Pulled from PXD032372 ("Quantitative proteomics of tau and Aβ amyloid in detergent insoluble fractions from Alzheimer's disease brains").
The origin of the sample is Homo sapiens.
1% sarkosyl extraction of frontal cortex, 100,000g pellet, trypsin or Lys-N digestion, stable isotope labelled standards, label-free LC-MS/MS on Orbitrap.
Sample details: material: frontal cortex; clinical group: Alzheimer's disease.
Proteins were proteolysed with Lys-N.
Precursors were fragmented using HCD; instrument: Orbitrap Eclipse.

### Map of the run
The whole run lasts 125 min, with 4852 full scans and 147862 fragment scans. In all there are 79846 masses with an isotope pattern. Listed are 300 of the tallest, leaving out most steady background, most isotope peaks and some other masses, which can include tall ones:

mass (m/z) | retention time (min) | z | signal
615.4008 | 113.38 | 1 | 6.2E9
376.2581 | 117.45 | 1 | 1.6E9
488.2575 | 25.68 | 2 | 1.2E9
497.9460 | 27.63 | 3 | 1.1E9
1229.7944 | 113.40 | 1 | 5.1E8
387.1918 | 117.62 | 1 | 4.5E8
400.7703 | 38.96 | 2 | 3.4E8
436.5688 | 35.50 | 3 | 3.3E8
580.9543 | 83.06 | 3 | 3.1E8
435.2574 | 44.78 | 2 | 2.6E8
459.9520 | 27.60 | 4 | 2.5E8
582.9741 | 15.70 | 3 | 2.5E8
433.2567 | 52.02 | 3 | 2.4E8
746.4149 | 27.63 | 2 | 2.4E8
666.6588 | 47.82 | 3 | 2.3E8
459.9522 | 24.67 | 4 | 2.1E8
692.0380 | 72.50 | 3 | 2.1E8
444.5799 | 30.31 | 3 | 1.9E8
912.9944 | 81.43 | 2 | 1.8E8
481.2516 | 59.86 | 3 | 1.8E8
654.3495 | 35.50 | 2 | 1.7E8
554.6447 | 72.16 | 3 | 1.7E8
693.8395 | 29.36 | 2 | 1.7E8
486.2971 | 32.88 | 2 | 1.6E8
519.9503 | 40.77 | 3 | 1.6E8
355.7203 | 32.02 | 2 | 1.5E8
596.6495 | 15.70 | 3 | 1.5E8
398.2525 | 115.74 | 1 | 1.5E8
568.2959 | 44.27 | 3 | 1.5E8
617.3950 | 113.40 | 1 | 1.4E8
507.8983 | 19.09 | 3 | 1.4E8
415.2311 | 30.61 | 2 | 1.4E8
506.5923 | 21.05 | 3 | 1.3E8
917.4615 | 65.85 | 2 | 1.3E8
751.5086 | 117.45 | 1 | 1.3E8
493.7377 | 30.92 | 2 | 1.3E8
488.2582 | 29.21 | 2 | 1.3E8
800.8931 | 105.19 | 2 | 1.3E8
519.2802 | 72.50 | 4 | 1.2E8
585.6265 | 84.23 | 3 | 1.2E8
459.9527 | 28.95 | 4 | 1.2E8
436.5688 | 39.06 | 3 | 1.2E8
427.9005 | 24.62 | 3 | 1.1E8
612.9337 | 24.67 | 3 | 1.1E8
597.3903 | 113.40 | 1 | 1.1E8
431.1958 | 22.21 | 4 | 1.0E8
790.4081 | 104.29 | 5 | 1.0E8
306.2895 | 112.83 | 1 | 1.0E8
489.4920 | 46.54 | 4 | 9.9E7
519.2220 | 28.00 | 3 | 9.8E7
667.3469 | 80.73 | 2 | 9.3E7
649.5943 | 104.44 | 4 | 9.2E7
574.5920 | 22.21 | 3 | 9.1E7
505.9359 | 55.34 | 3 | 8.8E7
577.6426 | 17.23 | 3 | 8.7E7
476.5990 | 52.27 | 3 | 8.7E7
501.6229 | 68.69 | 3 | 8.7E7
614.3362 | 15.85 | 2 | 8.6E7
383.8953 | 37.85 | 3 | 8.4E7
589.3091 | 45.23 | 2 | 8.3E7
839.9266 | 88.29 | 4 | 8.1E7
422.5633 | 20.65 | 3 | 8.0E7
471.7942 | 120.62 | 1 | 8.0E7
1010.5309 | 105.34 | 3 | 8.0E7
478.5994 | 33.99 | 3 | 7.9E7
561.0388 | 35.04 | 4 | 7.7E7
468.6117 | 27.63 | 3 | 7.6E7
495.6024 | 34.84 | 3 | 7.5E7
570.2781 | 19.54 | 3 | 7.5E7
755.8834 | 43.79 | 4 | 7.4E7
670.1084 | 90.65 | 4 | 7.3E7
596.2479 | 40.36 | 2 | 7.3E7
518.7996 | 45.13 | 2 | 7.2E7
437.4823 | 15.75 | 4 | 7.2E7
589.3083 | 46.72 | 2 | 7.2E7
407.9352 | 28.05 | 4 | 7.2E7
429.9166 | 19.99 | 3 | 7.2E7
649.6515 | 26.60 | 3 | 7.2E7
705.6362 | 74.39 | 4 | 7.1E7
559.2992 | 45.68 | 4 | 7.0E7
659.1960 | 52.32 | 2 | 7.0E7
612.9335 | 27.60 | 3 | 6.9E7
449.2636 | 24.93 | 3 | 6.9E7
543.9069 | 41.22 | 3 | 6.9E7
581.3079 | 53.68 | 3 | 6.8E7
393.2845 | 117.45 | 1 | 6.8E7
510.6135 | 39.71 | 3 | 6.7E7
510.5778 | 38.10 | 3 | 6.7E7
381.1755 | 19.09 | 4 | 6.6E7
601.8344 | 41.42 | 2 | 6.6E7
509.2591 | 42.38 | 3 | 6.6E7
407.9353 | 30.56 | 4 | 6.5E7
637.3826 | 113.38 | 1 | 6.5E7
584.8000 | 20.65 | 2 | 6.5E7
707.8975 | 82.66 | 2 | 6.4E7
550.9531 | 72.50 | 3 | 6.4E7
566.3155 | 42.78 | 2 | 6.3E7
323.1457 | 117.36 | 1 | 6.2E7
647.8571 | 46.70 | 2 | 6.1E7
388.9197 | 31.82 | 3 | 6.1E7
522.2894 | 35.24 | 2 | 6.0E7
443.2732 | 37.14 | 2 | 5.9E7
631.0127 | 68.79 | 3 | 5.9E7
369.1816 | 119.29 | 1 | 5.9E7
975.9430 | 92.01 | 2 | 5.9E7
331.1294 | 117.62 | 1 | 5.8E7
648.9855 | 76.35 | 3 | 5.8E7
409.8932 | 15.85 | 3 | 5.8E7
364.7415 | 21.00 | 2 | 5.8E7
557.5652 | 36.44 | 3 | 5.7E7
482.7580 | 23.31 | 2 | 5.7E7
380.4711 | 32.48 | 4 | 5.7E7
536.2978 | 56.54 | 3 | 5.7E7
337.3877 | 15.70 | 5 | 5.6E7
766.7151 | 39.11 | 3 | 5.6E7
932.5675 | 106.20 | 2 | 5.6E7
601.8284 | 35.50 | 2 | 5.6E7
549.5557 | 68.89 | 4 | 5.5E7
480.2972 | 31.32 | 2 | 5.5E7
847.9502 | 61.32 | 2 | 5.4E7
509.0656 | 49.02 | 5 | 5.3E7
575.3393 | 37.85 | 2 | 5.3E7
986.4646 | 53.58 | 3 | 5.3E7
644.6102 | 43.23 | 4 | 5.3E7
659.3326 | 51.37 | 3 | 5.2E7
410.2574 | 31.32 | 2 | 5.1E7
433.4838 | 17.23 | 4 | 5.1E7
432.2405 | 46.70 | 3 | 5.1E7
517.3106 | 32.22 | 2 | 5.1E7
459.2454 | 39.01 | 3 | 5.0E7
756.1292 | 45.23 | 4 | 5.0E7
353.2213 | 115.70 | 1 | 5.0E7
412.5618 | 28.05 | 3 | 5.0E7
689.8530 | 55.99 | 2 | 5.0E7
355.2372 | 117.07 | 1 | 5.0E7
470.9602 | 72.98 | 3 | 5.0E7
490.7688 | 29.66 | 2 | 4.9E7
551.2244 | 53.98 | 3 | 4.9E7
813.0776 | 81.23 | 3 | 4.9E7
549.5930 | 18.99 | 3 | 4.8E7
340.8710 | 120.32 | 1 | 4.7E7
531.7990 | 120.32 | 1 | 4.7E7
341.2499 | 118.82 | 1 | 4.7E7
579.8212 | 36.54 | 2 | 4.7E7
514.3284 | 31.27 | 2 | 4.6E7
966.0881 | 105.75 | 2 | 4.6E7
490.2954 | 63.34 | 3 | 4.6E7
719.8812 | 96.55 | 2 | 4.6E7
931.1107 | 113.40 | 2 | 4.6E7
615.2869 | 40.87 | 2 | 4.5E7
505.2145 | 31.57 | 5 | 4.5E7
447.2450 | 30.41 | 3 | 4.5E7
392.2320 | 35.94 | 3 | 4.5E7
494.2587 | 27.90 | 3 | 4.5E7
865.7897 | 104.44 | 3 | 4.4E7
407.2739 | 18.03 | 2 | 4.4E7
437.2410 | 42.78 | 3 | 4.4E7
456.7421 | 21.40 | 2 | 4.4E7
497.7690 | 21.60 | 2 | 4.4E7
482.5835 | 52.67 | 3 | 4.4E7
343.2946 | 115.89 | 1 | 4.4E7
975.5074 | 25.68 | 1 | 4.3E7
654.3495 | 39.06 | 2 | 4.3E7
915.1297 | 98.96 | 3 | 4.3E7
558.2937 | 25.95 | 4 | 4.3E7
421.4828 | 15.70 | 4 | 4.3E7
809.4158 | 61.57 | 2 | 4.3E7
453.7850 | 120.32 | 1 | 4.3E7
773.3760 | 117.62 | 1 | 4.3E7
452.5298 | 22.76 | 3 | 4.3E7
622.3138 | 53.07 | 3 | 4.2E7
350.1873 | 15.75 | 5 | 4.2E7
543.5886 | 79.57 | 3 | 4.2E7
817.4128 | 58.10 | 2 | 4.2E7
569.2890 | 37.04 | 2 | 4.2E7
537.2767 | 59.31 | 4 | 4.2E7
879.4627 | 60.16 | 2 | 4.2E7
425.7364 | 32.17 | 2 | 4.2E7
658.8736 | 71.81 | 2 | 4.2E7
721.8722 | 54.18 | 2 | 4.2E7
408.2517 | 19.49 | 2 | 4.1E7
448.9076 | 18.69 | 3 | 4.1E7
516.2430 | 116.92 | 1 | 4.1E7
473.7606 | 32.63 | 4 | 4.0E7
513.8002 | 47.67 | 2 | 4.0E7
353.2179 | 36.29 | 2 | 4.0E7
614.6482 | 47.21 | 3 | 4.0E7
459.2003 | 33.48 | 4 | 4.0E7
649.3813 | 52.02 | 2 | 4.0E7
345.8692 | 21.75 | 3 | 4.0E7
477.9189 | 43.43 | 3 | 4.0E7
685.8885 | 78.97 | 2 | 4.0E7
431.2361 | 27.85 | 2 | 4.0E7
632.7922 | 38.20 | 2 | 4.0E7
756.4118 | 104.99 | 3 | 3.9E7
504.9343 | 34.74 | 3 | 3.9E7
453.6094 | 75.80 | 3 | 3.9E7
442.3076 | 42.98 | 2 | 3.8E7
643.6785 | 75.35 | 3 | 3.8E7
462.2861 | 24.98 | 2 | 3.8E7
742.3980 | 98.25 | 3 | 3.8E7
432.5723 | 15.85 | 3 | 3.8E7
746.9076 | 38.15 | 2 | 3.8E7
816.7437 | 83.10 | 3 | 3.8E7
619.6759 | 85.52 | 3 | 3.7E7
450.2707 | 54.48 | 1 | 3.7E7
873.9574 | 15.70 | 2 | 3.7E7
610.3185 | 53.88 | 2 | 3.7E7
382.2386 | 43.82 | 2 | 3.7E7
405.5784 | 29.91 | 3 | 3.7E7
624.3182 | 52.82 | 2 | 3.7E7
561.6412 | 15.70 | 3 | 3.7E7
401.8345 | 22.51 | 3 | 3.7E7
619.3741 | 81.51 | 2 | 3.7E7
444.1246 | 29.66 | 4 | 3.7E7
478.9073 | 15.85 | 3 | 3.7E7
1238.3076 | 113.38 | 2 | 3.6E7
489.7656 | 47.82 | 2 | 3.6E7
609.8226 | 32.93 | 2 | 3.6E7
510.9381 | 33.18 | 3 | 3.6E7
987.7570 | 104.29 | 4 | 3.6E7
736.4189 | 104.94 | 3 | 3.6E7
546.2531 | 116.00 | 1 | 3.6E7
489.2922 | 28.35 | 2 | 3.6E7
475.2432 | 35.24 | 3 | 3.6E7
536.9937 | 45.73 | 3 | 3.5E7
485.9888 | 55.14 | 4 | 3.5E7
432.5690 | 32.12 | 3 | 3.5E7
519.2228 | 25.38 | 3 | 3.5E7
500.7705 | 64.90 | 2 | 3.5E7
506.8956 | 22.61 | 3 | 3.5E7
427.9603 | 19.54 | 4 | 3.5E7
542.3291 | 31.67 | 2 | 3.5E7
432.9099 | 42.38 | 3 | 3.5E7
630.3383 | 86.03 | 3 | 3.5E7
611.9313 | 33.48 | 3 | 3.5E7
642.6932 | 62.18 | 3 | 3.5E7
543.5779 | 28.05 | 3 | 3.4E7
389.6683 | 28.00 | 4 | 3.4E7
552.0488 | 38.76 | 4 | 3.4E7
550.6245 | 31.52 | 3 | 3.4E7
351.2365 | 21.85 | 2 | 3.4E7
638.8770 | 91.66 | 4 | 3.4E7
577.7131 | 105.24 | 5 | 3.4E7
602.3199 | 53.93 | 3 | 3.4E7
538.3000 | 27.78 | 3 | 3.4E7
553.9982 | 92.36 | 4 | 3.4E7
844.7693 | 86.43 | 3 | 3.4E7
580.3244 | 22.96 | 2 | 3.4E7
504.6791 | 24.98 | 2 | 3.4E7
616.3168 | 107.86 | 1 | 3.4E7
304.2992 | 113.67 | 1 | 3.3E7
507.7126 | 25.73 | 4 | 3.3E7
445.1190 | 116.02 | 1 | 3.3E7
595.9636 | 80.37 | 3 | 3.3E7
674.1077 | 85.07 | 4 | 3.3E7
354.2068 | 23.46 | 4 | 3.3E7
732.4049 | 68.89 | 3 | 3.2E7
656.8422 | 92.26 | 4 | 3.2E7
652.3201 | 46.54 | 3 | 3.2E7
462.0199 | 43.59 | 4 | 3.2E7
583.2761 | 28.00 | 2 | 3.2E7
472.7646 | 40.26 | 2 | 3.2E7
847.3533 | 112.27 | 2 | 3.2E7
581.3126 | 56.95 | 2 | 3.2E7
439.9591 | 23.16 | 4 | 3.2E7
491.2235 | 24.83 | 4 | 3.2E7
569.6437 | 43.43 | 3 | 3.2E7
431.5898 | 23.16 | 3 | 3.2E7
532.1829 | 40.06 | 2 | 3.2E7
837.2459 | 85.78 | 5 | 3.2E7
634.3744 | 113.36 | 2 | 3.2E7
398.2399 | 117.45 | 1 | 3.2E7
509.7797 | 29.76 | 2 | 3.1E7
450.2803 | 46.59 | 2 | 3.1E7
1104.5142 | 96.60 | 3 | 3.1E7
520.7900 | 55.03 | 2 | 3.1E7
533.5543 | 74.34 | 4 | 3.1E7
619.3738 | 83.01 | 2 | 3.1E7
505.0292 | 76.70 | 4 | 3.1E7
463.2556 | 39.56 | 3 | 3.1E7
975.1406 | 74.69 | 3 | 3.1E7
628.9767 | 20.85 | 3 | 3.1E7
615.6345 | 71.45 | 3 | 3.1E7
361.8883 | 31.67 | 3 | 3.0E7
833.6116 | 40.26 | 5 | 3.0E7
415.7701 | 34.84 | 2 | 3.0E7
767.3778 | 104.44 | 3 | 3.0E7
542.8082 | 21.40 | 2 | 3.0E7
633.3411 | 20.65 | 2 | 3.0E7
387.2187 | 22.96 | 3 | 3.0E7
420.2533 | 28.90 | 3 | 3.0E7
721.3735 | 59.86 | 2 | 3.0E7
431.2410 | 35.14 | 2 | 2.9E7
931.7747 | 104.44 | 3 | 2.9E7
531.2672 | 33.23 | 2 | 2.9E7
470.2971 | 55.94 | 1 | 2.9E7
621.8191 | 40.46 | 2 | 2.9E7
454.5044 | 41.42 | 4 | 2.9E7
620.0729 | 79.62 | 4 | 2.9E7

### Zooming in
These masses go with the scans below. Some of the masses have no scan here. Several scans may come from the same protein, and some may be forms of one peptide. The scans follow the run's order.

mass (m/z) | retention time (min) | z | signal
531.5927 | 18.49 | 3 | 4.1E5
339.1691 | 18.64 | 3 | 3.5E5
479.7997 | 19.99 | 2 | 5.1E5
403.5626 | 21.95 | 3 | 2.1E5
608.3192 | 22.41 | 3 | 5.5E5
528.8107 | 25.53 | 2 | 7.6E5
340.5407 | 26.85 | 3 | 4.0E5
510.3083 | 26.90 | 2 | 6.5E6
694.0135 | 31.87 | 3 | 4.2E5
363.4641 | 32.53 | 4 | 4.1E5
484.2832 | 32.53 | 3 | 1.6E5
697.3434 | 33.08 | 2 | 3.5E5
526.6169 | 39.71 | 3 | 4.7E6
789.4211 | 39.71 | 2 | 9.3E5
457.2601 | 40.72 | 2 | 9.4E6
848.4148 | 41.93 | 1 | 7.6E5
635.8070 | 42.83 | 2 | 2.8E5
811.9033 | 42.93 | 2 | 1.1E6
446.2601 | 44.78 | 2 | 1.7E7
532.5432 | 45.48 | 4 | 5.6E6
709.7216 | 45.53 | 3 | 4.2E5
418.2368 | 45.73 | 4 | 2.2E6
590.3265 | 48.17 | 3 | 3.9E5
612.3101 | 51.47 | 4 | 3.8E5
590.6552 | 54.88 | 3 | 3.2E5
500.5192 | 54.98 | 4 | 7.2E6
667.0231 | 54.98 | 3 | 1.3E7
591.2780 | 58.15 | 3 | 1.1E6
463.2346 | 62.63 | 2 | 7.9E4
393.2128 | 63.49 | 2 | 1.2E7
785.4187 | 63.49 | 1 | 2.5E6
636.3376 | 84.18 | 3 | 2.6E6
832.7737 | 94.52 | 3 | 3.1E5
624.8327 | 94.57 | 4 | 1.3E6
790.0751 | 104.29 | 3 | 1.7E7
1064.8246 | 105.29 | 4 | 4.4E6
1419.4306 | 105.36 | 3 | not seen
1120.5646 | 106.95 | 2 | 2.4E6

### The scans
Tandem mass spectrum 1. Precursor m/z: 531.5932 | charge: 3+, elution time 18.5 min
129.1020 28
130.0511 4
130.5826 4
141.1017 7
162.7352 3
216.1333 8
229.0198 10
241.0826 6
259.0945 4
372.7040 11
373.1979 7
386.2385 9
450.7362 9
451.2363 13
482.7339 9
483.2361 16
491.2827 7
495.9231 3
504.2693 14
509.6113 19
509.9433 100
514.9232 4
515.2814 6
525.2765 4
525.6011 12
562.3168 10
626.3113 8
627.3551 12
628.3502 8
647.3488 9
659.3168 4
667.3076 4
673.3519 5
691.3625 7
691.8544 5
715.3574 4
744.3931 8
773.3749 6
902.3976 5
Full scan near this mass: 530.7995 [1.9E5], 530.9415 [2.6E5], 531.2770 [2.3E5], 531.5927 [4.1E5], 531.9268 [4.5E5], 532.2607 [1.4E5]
Leading candidate: KKEEEEEEASKVAS [firm, 99%]
From: Alpha-internexin (INA, Q16352)
Marked peaks:
mz,ion
129.1020,b2(2+)
386.2385,b3
491.2827,y5
515.2814,b4
562.3168,y6
626.3113,b5-H2O
659.3168,b11(2+)
673.3519,y7-H2O
691.3625,y7
773.3749,b6
902.3976,b7

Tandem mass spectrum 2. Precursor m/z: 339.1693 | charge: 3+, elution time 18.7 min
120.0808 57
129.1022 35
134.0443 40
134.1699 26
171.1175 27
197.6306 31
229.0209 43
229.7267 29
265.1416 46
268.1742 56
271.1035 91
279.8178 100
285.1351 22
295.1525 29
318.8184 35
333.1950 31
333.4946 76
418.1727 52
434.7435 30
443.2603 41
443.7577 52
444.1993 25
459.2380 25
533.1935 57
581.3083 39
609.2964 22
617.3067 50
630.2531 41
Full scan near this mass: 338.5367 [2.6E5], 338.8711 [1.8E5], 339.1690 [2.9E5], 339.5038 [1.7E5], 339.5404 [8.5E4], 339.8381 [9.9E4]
Leading candidate: KRTPDFHD [firm, 99%]
From: Cytochrome c oxidase subunit 7B, mitochondrial (COX7B, P24311)
Marked peaks:
mz,ion
120.0808,immonium F
134.0443,y1
268.1742,b2-NH3
271.1035,y2
285.1351,internal-FH
333.4946,prec-NH3(3+)
418.1727,y3
444.1993,y7(2+)
533.1935,y4
581.3083,b5-NH3
630.2531,y5

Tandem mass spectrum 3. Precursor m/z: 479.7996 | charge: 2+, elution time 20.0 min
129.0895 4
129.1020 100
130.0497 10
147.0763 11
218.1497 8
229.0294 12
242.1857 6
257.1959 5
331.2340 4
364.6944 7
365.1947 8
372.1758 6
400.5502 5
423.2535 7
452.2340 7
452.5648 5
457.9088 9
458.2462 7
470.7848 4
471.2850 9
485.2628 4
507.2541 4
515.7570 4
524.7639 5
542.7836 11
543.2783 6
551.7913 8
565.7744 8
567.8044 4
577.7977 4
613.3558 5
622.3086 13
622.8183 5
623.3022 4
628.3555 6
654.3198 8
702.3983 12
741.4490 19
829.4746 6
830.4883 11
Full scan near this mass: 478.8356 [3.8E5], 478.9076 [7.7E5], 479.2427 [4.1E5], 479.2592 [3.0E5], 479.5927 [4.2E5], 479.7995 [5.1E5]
Leading candidate: KKLEELKA [fair, 65%] or KKIEELKA [speculative, 5%]
Leucine and isoleucine cannot be told apart here.
From: Translation machinery-associated protein 7 (TMA7, Q9Y2S6) (or a close relative), if the peptide is right
Marked peaks (top candidate):
mz,ion
218.1497,y2
257.1959,b2
331.2340,y3
470.7848,prec-H2O(2+)
471.2850,prec-NH3(2+)
628.3555,b5
702.3983,y6
741.4490,b6
830.4883,y7

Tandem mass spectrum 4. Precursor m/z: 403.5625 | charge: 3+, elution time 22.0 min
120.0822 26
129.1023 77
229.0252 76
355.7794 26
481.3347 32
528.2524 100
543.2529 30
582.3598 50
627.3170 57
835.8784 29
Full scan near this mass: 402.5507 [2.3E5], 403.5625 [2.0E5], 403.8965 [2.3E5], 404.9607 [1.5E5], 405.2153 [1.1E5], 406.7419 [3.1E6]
Leading candidate: KGISPVVSEHR [tentative, 60%]
From: Ataxin-2 (ATXN2, Q99700), if the peptide is right
Marked peaks:
mz,ion
528.2524,y4
582.3598,b6
627.3170,y5

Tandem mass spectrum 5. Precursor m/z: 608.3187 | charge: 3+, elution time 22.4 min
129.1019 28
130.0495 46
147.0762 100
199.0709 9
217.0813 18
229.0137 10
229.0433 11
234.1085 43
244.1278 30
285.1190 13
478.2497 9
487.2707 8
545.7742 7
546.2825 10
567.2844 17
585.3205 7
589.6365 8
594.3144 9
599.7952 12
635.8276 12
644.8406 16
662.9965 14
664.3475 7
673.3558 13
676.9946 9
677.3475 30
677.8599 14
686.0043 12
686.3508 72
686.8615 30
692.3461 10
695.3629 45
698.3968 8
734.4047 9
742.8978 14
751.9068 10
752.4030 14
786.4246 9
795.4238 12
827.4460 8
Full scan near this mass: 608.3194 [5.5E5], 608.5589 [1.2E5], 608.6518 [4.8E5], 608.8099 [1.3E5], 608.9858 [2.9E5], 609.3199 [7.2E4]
Leading candidate: KKTEKSNIEETTISSQ [good, 90%]
From: Alpha-internexin (INA, Q16352)
Marked peaks:
mz,ion
129.1019,b2(2+)
130.0495,y1-NH3
147.0762,y1
217.0813,y2-NH3
234.1085,y2
594.3144,b10(2+)
644.8406,b11(2+)
695.3629,b12(2+)
742.8978,b13-H2O(2+)
751.9068,b13(2+)
752.4030,b13(2+)+i
795.4238,b14(2+)

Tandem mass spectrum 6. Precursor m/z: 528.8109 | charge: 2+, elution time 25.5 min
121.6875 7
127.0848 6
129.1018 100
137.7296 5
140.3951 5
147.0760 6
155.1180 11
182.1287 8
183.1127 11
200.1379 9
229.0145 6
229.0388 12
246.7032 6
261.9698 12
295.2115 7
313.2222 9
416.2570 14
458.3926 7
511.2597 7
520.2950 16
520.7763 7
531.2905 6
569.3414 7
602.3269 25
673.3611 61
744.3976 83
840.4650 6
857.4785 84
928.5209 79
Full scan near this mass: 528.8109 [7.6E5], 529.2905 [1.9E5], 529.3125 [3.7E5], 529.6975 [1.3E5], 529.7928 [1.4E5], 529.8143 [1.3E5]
Leading candidate: KALAAADRLQ [firm, 99%]
From: Ubiquitin-like modifier-activating enzyme ATG7 (ATG7, O95352)
Marked peaks:
mz,ion
147.0760,y1
182.1287,b2-H2O
183.1127,b2-NH3
200.1379,b2
295.2115,b3-H2O
313.2222,b3
416.2570,y3
520.2950,prec-NH3(2+)
531.2905,y4
602.3269,y5
673.3611,y6
744.3976,y7
840.4650,y8-NH3
857.4785,y8
928.5209,y9

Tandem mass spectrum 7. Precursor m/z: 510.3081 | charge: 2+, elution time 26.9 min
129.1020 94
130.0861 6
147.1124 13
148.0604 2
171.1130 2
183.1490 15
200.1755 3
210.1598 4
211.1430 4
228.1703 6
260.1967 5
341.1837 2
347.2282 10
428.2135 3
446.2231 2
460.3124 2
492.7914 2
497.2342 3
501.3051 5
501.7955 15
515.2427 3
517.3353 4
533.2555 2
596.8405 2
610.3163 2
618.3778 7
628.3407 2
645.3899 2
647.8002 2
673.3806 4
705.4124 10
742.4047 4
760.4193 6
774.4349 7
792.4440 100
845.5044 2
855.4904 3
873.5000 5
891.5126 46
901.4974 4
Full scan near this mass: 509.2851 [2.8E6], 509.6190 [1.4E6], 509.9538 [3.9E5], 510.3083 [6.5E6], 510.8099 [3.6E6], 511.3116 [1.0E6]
Leading candidate: KVSSTGLSLK [firm, 99%]
From: Alpha-internexin (INA, Q16352)
Marked peaks:
mz,ion
129.1020,y1-H2O
130.0861,y1-NH3
147.1124,y1
171.1130,internal-GL
200.1755,a2
210.1598,b2-H2O
211.1430,b2-NH3
228.1703,b2
260.1967,y2
347.2282,y3
460.3124,y4
501.3051,prec-H2O(2+)
501.7955,prec-NH3(2+)
517.3353,y5
618.3778,y6
645.3899,a7
673.3806,b7
705.4124,y7
742.4047,b8-H2O
760.4193,b8
774.4349,y8-H2O
792.4440,y8
845.5044,a9
855.4904,b9-H2O
873.5000,b9
891.5126,y9

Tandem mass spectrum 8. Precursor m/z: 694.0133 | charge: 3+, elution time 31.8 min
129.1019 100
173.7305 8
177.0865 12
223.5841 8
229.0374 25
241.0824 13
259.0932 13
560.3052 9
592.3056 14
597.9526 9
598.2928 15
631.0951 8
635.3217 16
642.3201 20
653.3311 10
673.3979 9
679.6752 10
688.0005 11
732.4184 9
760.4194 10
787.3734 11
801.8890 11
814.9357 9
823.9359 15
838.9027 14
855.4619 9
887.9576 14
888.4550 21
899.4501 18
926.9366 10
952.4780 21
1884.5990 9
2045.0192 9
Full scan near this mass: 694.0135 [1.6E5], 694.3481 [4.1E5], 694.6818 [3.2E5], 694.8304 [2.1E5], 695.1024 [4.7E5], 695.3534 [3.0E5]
Leading candidate: KVSSTGLSLKKEEEEEEAS [good, 90%]
From: Alpha-internexin (INA, Q16352)
Marked peaks:
mz,ion
177.0865,y2
560.3052,b6
760.4194,b8
887.9576,b16(2+)
888.4550,b16(2+)+i
926.9366,y17(2+)
952.4780,b17(2+)

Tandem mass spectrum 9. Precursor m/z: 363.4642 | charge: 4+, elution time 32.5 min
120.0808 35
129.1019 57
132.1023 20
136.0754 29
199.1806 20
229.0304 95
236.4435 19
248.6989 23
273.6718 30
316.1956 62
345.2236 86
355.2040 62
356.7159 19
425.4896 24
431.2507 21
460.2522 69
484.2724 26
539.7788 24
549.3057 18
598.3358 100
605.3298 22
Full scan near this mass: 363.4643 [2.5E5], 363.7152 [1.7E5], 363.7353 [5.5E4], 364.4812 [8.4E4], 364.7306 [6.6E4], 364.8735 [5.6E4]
Leading candidate: KLLEHKEIDGRL [good, 90%]
From: 26S proteasome regulatory subunit 10B (PSMC6, P62333)
Marked peaks:
mz,ion
132.1023,y1
345.2236,y3
431.2507,b7-NH3(2+)
460.2522,y4
484.2724,y8(2+)
539.7788,y9-H2O(2+)
605.3298,y10(2+)

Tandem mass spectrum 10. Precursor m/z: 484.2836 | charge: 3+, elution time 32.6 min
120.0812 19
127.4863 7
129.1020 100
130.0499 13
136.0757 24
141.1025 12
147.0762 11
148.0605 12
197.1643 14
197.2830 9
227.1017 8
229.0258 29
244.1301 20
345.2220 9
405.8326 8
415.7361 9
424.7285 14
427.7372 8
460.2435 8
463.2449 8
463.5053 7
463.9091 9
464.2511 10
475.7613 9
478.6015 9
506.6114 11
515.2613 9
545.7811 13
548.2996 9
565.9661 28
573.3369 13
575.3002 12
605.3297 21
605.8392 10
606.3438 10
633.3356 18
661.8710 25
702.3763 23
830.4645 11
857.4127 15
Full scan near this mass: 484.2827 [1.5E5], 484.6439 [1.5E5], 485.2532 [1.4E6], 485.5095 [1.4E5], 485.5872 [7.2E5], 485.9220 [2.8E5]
The same neutral mass as scan 9, at another charge and at about the same time. The peaks in common include that scan's y3, y4 and y10(2+).
Leading candidate: KLLEHKEIDGRL [firm, 99%]
From: 26S proteasome regulatory subunit 10B (PSMC6, P62333)
Marked peaks:
mz,ion
345.2220,y3
415.7361,y7(2+)
460.2435,y4
475.7613,y8-NH3(2+)
478.6015,prec-NH3(3+)
573.3369,y5
605.3297,y10(2+)
661.8710,y11(2+)
702.3763,y6
830.4645,y7

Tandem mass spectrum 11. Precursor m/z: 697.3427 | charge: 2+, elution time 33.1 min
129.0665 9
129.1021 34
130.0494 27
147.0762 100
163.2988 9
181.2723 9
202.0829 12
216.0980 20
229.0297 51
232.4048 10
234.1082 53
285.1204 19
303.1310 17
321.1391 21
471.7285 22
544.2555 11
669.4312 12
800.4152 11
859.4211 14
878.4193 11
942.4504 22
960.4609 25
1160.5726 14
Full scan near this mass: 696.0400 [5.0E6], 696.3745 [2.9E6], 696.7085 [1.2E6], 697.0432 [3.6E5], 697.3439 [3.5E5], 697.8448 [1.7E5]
Leading candidate: KSNIEE[+57.0215]TTISSQ [speculative, 15%] or KSNIE[+57.0215]ETTISSQ [speculative, 15%]
The doubt is over which residue is modified.
From: Alpha-internexin (INA, Q16352), if the peptide is right
Marked peaks (top candidate):
mz,ion
129.0665,y1-H2O
130.0494,y1-NH3
147.0762,y1
202.0829,internal-SN
216.0980,y2-H2O
234.1082,y2
303.1310,y3-H2O
321.1391,y3
471.7285,b8-H2O(2+)
859.4211,b7
942.4504,b8-H2O
960.4609,b8
1160.5726,b10

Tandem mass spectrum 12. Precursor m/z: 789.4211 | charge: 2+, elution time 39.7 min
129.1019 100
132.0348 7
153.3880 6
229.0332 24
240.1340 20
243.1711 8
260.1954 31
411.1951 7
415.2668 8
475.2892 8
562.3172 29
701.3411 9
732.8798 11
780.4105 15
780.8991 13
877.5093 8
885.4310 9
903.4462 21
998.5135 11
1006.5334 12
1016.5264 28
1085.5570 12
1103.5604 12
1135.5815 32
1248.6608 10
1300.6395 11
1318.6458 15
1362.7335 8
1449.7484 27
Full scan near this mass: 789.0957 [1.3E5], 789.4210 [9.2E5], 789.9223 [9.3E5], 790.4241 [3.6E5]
Leading candidate: KSNIEETTISSQKI [firm, 99%]
From: Alpha-internexin (INA, Q16352)
Marked peaks:
mz,ion
243.1711,y2-NH3
260.1954,y2
475.2892,y4
562.3172,y5
701.3411,b6
780.4105,prec-H2O(2+)
780.8991,prec-NH3(2+)
877.5093,y8
885.4310,b8-H2O
903.4462,b8
998.5135,b9-H2O
1006.5334,y9
1016.5264,b9
1085.5570,b10-H2O
1103.5604,b10
1135.5815,y10
1248.6608,y11
1300.6395,b12-H2O
1318.6458,b12
1362.7335,y12
1449.7484,y13

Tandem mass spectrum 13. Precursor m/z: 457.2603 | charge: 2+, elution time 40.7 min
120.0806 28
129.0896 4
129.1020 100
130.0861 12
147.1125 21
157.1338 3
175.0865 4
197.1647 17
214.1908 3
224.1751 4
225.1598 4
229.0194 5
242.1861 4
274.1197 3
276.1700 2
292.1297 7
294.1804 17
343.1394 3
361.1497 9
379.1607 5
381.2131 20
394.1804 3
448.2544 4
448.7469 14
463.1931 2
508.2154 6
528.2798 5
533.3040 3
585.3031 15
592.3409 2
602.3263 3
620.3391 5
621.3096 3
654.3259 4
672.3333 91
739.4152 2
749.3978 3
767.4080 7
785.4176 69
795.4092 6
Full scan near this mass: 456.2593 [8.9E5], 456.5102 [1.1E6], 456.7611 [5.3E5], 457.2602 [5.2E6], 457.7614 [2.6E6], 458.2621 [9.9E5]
Leading candidate: KLSGFSFK [firm, 99%]
From: Myristoylated alanine-rich C-kinase substrate (MARCKS, P29966)
Marked peaks:
mz,ion
120.0806,immonium F
129.1020,y1-H2O
130.0861,y1-NH3
147.1125,y1
214.1908,a2
224.1751,b2-H2O
225.1598,b2-NH3
242.1861,b2
274.1197,internal-SGF-H2O
276.1700,y2-H2O
292.1297,internal-SGF
294.1804,y2
379.1607,internal-SGFS
381.2131,y3
448.2544,prec-H2O(2+)
448.7469,prec-NH3(2+)
528.2798,y4
533.3040,b5
585.3031,y5
592.3409,a6
602.3263,b6-H2O
620.3391,b6
654.3259,y6-H2O
672.3333,y6
739.4152,a7
749.3978,b7-H2O
767.4080,b7
785.4176,y7

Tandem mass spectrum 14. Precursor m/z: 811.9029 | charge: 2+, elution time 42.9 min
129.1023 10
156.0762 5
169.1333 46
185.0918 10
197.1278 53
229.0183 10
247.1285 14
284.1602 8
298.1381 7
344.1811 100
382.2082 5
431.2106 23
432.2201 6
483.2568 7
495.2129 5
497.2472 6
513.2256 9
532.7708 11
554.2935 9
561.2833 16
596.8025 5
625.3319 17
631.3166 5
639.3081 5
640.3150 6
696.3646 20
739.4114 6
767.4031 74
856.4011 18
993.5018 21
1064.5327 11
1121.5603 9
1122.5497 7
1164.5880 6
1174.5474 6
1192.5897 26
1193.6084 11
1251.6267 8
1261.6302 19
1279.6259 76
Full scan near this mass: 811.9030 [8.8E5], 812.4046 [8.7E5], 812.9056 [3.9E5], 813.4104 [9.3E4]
Leading candidate: KGEPAAAAAPEAGASPVE [firm, 99%]
From: Myristoylated alanine-rich C-kinase substrate (MARCKS, P29966)
Marked peaks:
mz,ion
169.1333,internal-PV-CO
185.0918,internal-SP
197.1278,internal-PV
247.1285,y2
284.1602,internal-SPV
298.1381,b3-NH3
344.1811,y3
382.2082,internal-PAAAA
431.2106,y4
483.2568,b5
497.2472,b11(2+)
513.2256,internal-PEAGAS
532.7708,b12(2+)
554.2935,b6
561.2833,b13(2+)
596.8025,b14(2+)
625.3319,b7
631.3166,b15-H2O(2+)
640.3150,b15(2+)
696.3646,b8
739.4114,a9
767.4031,b9
856.4011,y9
993.5018,b11
1064.5327,b12
1121.5603,b13
1122.5497,y13-H2O
1192.5897,b14
1251.6267,a15
1261.6302,b15-H2O
1279.6259,b15

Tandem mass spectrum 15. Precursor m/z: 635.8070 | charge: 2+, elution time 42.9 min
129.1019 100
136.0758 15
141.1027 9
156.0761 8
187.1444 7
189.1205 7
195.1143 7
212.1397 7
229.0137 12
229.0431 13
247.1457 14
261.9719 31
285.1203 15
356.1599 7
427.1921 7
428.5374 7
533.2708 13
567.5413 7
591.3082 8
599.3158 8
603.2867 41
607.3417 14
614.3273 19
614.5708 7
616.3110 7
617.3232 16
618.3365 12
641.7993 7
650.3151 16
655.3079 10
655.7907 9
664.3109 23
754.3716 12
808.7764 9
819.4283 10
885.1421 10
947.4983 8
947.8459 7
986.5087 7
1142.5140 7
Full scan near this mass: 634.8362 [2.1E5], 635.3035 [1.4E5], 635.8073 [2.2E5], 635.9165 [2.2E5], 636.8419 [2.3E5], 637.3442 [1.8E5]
Leading candidate: KC[+57.0215]DLVLDAAHE [good, 90%]
From: Ataxin-2 (ATXN2, Q99700)
Marked peaks:
mz,ion
285.1203,y2
356.1599,y3
427.1921,y4
616.3110,b5
655.3079,y6
754.3716,y7
986.5087,b9
1142.5140,y10

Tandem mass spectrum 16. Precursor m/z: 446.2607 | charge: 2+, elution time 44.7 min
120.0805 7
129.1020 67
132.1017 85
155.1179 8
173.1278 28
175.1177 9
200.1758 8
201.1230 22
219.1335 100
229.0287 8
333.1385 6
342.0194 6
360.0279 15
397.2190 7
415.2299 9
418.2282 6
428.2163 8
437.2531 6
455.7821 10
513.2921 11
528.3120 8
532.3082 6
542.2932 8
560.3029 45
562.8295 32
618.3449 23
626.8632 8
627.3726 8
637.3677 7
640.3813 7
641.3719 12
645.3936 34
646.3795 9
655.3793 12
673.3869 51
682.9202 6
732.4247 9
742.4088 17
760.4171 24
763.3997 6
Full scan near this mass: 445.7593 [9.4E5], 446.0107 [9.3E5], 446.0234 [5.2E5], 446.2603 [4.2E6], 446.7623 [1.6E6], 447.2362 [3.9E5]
Relative to scan 7, the neutral mass is about 128.09 Da lighter. Shared peaks include that scan's b7 and b8. Shifted by that mass: that scan's y2 to 132.1017 (y1 here), y3 to 219.1335 (y2 here).
Leading candidate: KVSSTGLSL [good, 90%]
From: Alpha-internexin (INA, Q16352)
Marked peaks:
mz,ion
132.1017,y1
200.1758,a2
201.1230,y2-H2O
219.1335,y2
333.1385,internal-SSTG
437.2531,prec-H2O(2+)
532.3082,a6
542.2932,b6-H2O
560.3029,b6
645.3936,a7
655.3793,b7-H2O
673.3869,b7
732.4247,a8
742.4088,b8-H2O
760.4171,b8

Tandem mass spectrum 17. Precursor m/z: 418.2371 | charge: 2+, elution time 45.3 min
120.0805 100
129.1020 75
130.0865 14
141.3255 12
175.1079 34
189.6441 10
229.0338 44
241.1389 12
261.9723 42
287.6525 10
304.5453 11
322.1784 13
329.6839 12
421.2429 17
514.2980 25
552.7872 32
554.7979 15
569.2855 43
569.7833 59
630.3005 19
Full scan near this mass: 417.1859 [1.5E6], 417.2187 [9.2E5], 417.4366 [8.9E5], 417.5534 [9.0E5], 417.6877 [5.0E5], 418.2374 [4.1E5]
Leading candidate: KQTGVFGV [tentative, 50%] or KAVTNFGV [speculative, 35%]
More than one sequence is compatible with the scan.
From: Active breakpoint cluster region-related protein (ABR, Q12979) (or a close relative), if the peptide is right
Marked peaks (top candidate):
mz,ion
120.0805,immonium F
175.1079,y2
322.1784,y3
421.2429,y4
514.2980,b5

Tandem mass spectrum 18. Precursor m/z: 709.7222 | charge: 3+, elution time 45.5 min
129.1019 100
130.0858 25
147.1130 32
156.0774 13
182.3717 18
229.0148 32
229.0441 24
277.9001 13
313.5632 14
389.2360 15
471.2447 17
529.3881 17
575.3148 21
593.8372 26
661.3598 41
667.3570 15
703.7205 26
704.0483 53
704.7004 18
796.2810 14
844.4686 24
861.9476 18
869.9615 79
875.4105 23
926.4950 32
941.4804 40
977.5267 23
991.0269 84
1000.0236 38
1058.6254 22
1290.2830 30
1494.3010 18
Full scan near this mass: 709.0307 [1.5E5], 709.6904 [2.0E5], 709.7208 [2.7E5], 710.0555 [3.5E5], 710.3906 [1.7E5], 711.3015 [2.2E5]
Leading candidate: KAQQRDVDGATLARLDLEK [good, 90%]
From: Alpha-internexin (INA, Q16352)
Marked peaks:
mz,ion
129.1019,y1-H2O
130.0858,y1-NH3
147.1130,y1
389.2360,y3
471.2447,b8(2+)
593.8372,y11(2+)
703.7205,prec-H2O(3+)
704.0483,prec-NH3(3+)
869.9615,b16(2+)
926.4950,b17(2+)
941.4804,b8
991.0269,b18(2+)
1000.0236,y18(2+)
1058.6254,y9

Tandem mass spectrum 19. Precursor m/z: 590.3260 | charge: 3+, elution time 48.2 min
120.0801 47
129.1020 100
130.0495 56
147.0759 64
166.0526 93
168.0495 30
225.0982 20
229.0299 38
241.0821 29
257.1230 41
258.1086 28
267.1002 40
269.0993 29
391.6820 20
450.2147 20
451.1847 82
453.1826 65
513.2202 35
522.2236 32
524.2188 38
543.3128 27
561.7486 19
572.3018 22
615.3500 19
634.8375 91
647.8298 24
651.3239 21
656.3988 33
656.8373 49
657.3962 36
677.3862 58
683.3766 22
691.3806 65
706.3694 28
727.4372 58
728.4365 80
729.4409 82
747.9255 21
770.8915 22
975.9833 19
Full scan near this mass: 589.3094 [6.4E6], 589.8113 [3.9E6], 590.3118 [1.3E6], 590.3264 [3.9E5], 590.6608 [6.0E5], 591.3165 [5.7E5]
Leading candidate: KTQLEINGRNNLIQQ [good, 90%]
From: Muscleblind-like protein 1 (MBNL1, Q9NR56) (or a close relative)
Marked peaks:
mz,ion
130.0495,y1-NH3
147.0759,y1
257.1230,y2-H2O
258.1086,y2-NH3
615.3500,y5
634.8375,b11(2+)
691.3806,b12(2+)
747.9255,b13(2+)
Another precursor seems to contribute: KEITALAPSTM[+15.9949]/2 at m/z 589.31, with y1 166.0526, y2 267.1002, y4 451.1847, y5 522.2236, b5 543.3128, b6 656.3988, b7 727.4372

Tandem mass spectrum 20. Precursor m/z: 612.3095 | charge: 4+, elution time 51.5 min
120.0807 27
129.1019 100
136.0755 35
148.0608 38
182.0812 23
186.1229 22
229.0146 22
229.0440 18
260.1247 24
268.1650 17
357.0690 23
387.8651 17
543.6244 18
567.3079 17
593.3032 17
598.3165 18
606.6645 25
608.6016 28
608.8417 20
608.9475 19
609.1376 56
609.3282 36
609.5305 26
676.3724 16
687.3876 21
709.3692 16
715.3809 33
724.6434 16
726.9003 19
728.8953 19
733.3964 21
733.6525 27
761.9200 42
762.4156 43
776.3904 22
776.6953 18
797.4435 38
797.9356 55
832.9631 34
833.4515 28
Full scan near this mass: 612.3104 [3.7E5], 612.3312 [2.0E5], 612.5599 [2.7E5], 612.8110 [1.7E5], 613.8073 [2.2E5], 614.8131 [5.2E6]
Leading candidate: KVKVFSVRGTSFDAAATSGGSASSE [tentative, 60%]
From: Electron transfer flavoprotein subunit alpha, mitochondrial (ETFA, P13804), if the peptide is right
Marked peaks:
mz,ion
120.0807,immonium F
148.0608,y1
761.9200,b14(2+)
762.4156,b14(2+)+i
797.4435,b15(2+)
832.9631,b16(2+)

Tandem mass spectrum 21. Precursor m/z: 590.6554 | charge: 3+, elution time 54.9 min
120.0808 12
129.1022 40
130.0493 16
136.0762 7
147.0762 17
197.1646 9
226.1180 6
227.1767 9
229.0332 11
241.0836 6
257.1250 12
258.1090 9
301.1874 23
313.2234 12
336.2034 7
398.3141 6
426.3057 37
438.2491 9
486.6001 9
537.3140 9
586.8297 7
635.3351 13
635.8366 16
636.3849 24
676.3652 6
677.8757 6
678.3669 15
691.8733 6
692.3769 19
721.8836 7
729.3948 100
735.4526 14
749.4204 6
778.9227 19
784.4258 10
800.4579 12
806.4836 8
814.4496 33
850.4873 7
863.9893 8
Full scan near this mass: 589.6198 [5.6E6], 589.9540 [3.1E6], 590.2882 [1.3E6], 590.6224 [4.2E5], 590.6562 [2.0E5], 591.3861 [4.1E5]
Relative to scan 19, this peptide measures about 0.99 Da heavier. The peaks in common include that scan's y1. Shifted by that mass, divided by the ion's charge: scan 19's b11(2+) to 635.3351, b12(2+) to 691.8733.
Leading candidate: KTQLEIN[+0.9840]GRNNLIQQ [tentative, 55%] or KTQLEINGRN[+0.9840]NLIQQ [speculative, 10%] or KTQLEINGRNN[+0.9840]LIQQ [speculative, 10%]
The doubt is over which residue is modified.
From: Muscleblind-like protein 1 (MBNL1, Q9NR56) (or a close relative), if the peptide is right
Marked peaks (top candidate):
mz,ion
130.0493,y1-NH3
147.0762,y1
257.1250,y2-H2O
258.1090,y2-NH3
635.3351,b11(2+)
635.8366,b11(2+)+i
691.8733,b12(2+)
729.3948,y6

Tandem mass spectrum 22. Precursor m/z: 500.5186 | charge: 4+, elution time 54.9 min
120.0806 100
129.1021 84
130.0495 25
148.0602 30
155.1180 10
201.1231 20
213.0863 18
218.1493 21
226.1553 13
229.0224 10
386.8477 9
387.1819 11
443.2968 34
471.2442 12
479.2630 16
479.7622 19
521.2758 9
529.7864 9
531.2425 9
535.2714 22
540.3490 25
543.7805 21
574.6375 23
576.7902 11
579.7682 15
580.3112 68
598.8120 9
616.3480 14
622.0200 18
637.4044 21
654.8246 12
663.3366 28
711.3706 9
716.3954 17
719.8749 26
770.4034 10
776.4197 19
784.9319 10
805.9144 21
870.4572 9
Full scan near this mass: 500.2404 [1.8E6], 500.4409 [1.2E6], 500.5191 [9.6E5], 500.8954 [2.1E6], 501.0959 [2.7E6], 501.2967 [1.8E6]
Leading candidate: KAQQRDVDGATLARLDLE [good, 90%]
From: Alpha-internexin (INA, Q16352)
Marked peaks:
mz,ion
130.0495,y1-H2O
148.0602,y1
471.2442,b8(2+)
521.2758,y10-NH3(2+)
535.2714,b10(2+)
576.7902,b11-H2O(2+)
580.3112,b16(3+)
716.3954,y6

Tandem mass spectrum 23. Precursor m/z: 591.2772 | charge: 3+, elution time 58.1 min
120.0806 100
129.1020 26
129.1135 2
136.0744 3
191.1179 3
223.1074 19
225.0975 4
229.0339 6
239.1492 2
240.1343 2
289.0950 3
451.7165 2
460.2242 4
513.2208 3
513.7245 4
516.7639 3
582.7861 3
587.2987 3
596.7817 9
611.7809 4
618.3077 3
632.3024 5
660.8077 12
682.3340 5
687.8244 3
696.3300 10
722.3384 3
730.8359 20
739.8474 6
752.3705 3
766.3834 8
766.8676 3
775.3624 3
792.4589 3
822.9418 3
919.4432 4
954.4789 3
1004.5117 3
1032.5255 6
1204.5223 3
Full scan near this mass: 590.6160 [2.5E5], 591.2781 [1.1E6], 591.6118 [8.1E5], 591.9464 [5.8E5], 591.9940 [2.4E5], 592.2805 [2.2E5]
Leading candidate: KQFNYTHIC[+57.0215]AGASAFG [firm, 99%]
From: Electron transfer flavoprotein subunit alpha, mitochondrial (ETFA, P13804)
Marked peaks:
mz,ion
120.0806,b2-H2O(2+)
136.0744,immonium Y
223.1074,y2
239.1492,b2-H2O
240.1343,b2-NH3
289.0950,internal-C[+57.0215]AG
451.7165,b7-NH3(2+)
460.2242,b7(2+)
516.7639,b8(2+)
596.7817,b9(2+)
632.3024,b10(2+)
660.8077,b11(2+)
687.8244,b12-NH3(2+)
696.3300,b12(2+)
730.8359,b13-H2O(2+)
739.8474,b13(2+)
775.3624,b14(2+)
919.4432,b7
1032.5255,b8

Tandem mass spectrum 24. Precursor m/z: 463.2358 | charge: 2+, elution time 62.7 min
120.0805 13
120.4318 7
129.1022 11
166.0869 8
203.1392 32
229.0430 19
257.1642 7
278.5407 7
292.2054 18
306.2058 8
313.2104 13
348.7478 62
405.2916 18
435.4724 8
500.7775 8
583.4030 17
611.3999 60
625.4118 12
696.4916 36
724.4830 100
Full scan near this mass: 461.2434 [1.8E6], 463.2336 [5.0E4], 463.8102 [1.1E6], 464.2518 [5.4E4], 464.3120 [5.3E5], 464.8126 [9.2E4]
Leading candidate: no confident match

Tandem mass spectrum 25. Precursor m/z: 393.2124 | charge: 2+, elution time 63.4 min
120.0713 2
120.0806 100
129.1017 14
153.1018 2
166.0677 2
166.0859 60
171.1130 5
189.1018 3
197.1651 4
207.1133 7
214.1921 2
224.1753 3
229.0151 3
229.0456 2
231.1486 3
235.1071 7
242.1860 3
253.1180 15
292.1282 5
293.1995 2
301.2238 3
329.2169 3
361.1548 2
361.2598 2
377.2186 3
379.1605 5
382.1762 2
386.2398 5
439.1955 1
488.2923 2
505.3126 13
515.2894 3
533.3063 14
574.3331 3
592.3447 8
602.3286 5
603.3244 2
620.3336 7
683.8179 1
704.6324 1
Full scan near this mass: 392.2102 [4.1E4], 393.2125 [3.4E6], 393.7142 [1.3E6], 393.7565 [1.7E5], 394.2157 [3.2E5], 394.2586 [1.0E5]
Against scan 13, the neutral mass is about 128.10 Da lighter. Recurring here: that scan's b2, b5 and b6. Shifted by that mass: scan 13's y2 to 166.0859 (y1 here), y3 to 253.1180 (y2 here).
Leading candidate: KLSGFSF [good, 90%]
From: Myristoylated alanine-rich C-kinase substrate (MARCKS, P29966)
Marked peaks:
mz,ion
120.0806,immonium F
166.0859,y1
214.1921,a2
224.1753,b2-H2O
235.1071,y2-H2O
242.1860,b2
253.1180,y2
292.1282,internal-SGF
301.2238,a3
329.2169,b3
379.1605,internal-SGFS
382.1762,y3-H2O
386.2398,b4
439.1955,y4-H2O
505.3126,a5
533.3063,b5
592.3447,a6
602.3286,b6-H2O
620.3336,b6

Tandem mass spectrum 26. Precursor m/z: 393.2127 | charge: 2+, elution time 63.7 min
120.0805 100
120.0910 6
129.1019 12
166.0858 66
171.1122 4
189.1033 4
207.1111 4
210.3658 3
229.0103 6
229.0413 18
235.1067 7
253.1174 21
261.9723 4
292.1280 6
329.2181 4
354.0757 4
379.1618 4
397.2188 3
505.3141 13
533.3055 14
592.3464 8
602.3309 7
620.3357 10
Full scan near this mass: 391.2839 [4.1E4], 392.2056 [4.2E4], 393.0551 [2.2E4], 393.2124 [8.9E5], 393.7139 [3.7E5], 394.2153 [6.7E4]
The same precursor as scan 25 and at about the same time. Recurring here: that scan's b3, b5, b6, y1 and y2.
Leading candidate: KLSGFSF [good, 95%]
From: Myristoylated alanine-rich C-kinase substrate (MARCKS, P29966)
Marked peaks:
mz,ion
120.0805,immonium F
166.0858,y1
235.1067,y2-H2O
253.1174,y2
292.1280,internal-SGF
329.2181,b3
379.1618,internal-SGFS
505.3141,a5
533.3055,b5
592.3464,a6
602.3309,b6-H2O
620.3357,b6

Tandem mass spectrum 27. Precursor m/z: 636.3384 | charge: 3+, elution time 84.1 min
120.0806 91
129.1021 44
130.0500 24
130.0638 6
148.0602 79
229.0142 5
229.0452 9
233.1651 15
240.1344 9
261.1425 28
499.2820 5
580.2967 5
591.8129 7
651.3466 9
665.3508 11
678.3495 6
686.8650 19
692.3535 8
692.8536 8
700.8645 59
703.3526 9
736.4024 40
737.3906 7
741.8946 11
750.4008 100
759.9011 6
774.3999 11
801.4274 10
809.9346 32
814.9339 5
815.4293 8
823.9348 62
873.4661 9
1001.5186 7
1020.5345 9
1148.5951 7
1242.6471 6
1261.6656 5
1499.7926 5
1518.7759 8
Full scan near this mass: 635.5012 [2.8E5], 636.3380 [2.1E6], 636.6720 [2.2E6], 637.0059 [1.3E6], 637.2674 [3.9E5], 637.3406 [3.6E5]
Leading candidate: KEQLQGLNDRFAVFIE [good, 90%]
From: Alpha-internexin (INA, Q16352)
Marked peaks:
mz,ion
120.0806,immonium F
130.0500,y1-H2O
148.0602,y1
240.1344,b2-H2O
261.1425,y2
499.2820,b4
591.8129,b10(2+)
665.3508,b11(2+)
692.3535,b12-NH3(2+)
692.8536,b12-NH3(2+)+i
700.8645,b12(2+)
750.4008,b13(2+)
814.9339,b14-H2O(2+)
815.4293,b14-H2O(2+)+i
823.9348,b14(2+)
1499.7926,b13

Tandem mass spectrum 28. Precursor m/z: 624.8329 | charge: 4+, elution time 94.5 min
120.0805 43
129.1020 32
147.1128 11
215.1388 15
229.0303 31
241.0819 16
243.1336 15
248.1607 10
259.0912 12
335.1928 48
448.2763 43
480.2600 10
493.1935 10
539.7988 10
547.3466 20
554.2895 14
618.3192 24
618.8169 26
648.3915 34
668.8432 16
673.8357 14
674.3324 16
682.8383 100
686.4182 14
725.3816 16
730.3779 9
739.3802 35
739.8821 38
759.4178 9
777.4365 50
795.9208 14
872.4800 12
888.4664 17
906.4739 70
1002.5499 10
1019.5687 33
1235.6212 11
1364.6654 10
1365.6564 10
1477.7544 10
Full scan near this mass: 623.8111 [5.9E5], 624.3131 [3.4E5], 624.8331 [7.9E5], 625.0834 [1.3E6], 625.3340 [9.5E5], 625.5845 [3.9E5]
Leading candidate: KKTSQIGESFEEILEETVISTK [firm, 99%]
From: Alpha-internexin (INA, Q16352)
Marked peaks:
mz,ion
120.0805,immonium F
129.1020,b2(2+)
147.1128,y1
215.1388,internal-EI-CO
241.0819,internal-EE-H2O
243.1336,internal-EI
248.1607,y2
259.0912,internal-EE
335.1928,y3
448.2763,y4
480.2600,b9(2+)
493.1935,internal-ESFE
547.3466,y5
618.3192,b11(2+)
618.8169,b11(2+)+i
648.3915,y6
673.8357,b12-H2O(2+)
674.3324,b12-NH3(2+)
682.8383,b12(2+)
686.4182,b6
730.3779,b13-H2O(2+)
739.3802,b13(2+)
739.8821,b13(2+)+i
759.4178,y7-H2O
777.4365,y7
795.9208,b14(2+)
872.4800,b8
888.4664,y8-H2O
906.4739,y8
1019.5687,y9
1235.6212,b11
1364.6654,b12
1477.7544,b13

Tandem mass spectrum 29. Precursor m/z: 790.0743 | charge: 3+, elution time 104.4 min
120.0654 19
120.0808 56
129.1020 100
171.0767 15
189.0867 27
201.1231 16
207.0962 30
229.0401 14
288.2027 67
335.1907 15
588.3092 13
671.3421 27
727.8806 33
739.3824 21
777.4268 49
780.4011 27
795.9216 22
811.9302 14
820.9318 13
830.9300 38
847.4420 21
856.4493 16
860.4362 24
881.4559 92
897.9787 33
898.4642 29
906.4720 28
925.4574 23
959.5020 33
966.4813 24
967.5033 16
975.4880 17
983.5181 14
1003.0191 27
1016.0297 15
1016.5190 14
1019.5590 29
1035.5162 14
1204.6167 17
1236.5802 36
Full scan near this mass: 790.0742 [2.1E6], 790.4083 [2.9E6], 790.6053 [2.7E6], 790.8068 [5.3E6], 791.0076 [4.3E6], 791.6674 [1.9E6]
Relative to scan 28, the neutral mass is about 128.10 Da lighter. The peaks in common include scan 28's b2(2+), b13(2+) and b14(2+). Moved by the same mass: that scan's y3 to 207.0962 (y2 here).
Leading candidate: KKTSQIGESFEEILEETVIST [good, 90%]
From: Alpha-internexin (INA, Q16352)
Marked peaks:
mz,ion
120.0654,y1
120.0808,immonium F
129.1020,b2(2+)
189.0867,y2-H2O
207.0962,y2
739.3824,b13(2+)
795.9216,b14(2+)
860.4362,b15(2+)
959.5020,b9
966.4813,b17-H2O(2+)
975.4880,b17(2+)
1016.0297,b18-H2O(2+)
1016.5190,b18-NH3(2+)

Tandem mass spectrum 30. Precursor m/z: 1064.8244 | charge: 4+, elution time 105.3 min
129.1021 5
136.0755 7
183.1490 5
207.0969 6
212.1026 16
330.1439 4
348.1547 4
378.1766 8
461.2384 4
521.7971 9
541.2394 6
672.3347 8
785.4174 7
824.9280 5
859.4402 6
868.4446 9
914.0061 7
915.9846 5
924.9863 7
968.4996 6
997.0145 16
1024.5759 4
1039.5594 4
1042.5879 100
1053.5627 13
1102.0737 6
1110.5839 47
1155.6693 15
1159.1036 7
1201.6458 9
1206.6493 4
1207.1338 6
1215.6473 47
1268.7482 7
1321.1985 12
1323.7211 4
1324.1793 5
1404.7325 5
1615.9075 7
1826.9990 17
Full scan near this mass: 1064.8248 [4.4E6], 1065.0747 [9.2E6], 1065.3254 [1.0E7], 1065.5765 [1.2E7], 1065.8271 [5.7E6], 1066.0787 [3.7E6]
Leading candidate: KLLEGEETRFSTSGLSISGLNPLPNPSYLLPPRILSATTS [good, 90%]
From: Alpha-internexin (INA, Q16352)
Marked peaks:
mz,ion
136.0755,immonium Y
207.0969,y2
212.1026,internal-NP
330.1439,internal-PSY-H2O
348.1547,internal-PSY
461.2384,internal-PSYL
521.7971,y10(2+)
672.3347,internal-PNPSYL
824.9280,b15(2+)
859.4402,b16-H2O(2+)
868.4446,b16(2+)
914.0061,y17(2+)
915.9846,b17-H2O(2+)
924.9863,b17(2+)
968.4996,b18(2+)
997.0145,b19(2+)
1024.5759,y10-H2O
1042.5879,y10
1053.5627,b20(2+)
1102.0737,b21-NH3(2+)
1110.5839,b21(2+)
1155.6693,y11
1159.1036,b22(2+)
1206.6493,b23-H2O(2+)
1207.1338,b23-NH3(2+)
1215.6473,b23(2+)
1268.7482,y12
1321.1985,b25(2+)
1404.7325,b27-NH3(2+)
1615.9075,y15
1826.9990,y17

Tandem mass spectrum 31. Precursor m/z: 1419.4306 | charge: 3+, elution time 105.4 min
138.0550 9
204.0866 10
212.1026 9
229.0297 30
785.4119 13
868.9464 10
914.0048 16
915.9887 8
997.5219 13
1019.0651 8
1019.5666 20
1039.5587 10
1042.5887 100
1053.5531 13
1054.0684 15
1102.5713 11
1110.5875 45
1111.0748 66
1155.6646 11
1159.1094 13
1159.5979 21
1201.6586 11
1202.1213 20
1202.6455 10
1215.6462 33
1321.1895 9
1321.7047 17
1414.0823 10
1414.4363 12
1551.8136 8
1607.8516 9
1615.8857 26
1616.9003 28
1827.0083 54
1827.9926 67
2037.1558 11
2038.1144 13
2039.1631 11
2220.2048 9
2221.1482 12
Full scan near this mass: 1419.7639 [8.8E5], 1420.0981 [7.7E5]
Same neutral mass as scan 30, at another charge and at about the same time. Recurring here: scan 30's b22(2+), b23(2+), b25(2+), y10, y11, y15, y17 and y17(2+).
Leading candidate: KLLEGEETRFSTSGLSISGLNPLPNPSYLLPPRILSATTS [tentative, 60%]
From: Alpha-internexin (INA, Q16352), if the peptide is right
Marked peaks:
mz,ion
212.1026,internal-NP
914.0048,y17(2+)
915.9887,b17-H2O(2+)
1019.0651,y19(2+)
1019.5666,y19(2+)+i
1039.5587,b9-NH3
1042.5887,y10
1053.5531,b20(2+)
1110.5875,b21(2+)
1155.6646,y11
1159.1094,b22(2+)
1215.6462,b23(2+)
1321.1895,b25(2+)
1607.8516,b30(2+)
1615.8857,y15
1616.9003,y15+i
1827.0083,y17
2037.1558,y19

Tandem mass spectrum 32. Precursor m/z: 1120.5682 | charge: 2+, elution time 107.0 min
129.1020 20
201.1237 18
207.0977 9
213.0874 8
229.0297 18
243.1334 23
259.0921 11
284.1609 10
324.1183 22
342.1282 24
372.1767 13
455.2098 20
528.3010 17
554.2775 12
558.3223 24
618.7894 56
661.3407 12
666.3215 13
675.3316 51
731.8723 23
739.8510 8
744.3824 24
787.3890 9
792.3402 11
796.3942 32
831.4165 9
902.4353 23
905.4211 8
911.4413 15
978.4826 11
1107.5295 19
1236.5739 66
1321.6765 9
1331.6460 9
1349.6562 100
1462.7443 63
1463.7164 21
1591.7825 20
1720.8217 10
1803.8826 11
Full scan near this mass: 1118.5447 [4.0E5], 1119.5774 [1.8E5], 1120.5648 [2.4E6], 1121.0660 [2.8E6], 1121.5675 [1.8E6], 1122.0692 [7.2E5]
Compared with scan 29, this peptide measures about 128.08 Da lighter. Recurring here: scan 29's y2. Shifted by that mass, divided by the ion's charge: scan 29's b9 to 831.4165 (b8 here), b13(2+) to 675.3316 (b12(2+) here), b14(2+) to 731.8723 (b13(2+) here), b15(2+) to 796.3942 (b14(2+) here), b17(2+) to 911.4413 (b16(2+) here).
Leading candidate: KTSQIGESFEEILEETVIST [good, 90%]
From: Alpha-internexin (INA, Q16352)
Marked peaks:
mz,ion
201.1237,internal-TV
207.0977,y2
243.1334,internal-EI
259.0921,internal-EE
372.1767,internal-EEI
558.3223,b5
618.7894,b11(2+)
666.3215,b12-H2O(2+)
675.3316,b12(2+)
731.8723,b13(2+)
744.3824,b7
787.3890,b14-H2O(2+)
796.3942,b14(2+)
831.4165,b8
902.4353,b16-H2O(2+)
911.4413,b16(2+)
978.4826,b9
1107.5295,b10
1236.5739,b11
1331.6460,b12-H2O
1349.6562,b12
1462.7443,b13
1591.7825,b14
1720.8217,b15

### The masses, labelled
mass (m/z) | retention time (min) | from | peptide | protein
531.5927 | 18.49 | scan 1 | KKEEEEEEASKVAS | INA
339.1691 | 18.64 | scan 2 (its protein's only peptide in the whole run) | KRTPDFHD | COX7B (rests on one peptide)
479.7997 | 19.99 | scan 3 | KKLEELKA (uncertain) | TMA7 (or a close relative), if the peptide is right
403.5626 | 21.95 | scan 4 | KGISPVVSEHR (uncertain) | ATXN2, if the peptide is right
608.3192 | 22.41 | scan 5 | KKTEKSNIEETTISSQ | INA
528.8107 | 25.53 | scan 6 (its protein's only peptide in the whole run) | KALAAADRLQ | ATG7 (rests on one peptide)
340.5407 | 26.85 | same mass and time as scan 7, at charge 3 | KVSSTGLSLK | INA
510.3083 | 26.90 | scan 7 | KVSSTGLSLK | INA
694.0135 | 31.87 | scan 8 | KVSSTGLSLKKEEEEEEAS | INA
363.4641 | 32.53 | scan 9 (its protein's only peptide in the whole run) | KLLEHKEIDGRL | PSMC6 (rests on one peptide)
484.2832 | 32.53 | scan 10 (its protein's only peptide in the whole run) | KLLEHKEIDGRL | PSMC6 (rests on one peptide)
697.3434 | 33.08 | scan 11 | KSNIEE[+57.0215]TTISSQ (only a guess) | INA, if the peptide is right
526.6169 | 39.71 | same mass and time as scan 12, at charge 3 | KSNIEETTISSQKI | INA
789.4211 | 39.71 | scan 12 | KSNIEETTISSQKI | INA
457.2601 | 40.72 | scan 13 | KLSGFSFK | MARCKS
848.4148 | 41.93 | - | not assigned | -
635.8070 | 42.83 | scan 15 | KC[+57.0215]DLVLDAAHE | ATXN2
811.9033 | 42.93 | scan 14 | KGEPAAAAAPEAGASPVE | MARCKS
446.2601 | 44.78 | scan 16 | KVSSTGLSL | INA
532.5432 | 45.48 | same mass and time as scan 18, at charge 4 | KAQQRDVDGATLARLDLEK | INA
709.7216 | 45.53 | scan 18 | KAQQRDVDGATLARLDLEK | INA
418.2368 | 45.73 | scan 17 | KQTGVFGV (uncertain) | ABR (or a close relative), if the peptide is right
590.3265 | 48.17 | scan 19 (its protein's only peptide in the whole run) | KTQLEINGRNNLIQQ | MBNL1 (or a close relative) (rests on one peptide)
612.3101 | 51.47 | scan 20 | KVKVFSVRGTSFDAAATSGGSASSE (uncertain) | ETFA, if the peptide is right
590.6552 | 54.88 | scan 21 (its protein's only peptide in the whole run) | KTQLEIN[+0.9840]GRNNLIQQ (uncertain) | MBNL1 (or a close relative), if the peptide is right (rests on one peptide)
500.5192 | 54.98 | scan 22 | KAQQRDVDGATLARLDLE | INA
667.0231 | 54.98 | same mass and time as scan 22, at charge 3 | KAQQRDVDGATLARLDLE | INA
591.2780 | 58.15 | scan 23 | KQFNYTHIC[+57.0215]AGASAFG | ETFA
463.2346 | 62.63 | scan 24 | not assigned | -
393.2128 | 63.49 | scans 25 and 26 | KLSGFSF | MARCKS
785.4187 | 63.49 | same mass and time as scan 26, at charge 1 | KLSGFSF | MARCKS
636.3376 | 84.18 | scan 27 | KEQLQGLNDRFAVFIE | INA
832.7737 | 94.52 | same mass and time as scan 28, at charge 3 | KKTSQIGESFEEILEETVISTK | INA
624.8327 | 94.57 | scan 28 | KKTSQIGESFEEILEETVISTK | INA
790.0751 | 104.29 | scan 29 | KKTSQIGESFEEILEETVIST | INA
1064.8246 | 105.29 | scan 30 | KLLEGEETRFSTSGLSISGLNPLPNPSYLLPPRILSATTS | INA
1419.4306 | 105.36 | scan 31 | KLLEGEETRFSTSGLSISGLNPLPNPSYLLPPRILSATTS (uncertain) | INA, if the peptide is right
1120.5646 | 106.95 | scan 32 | KTSQIGESFEEILEETVIST | INA

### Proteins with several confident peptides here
- Scans 1, 5, 7, 8, 12, 16, 18, 22, 27, 28, 29, 30 and 32: 13 peptides of Alpha-internexin (INA, Q16352). These scans cover residues 95-110, 197-215 and 398-499 of its 499 residues. Scans 11 and 31 may belong here too.
- Scans 13, 14, 25 and 26: 3 peptides of Myristoylated alanine-rich C-kinase substrate (MARCKS, P29966). These scans cover residues 87-104 and 165-172 of its 332 residues.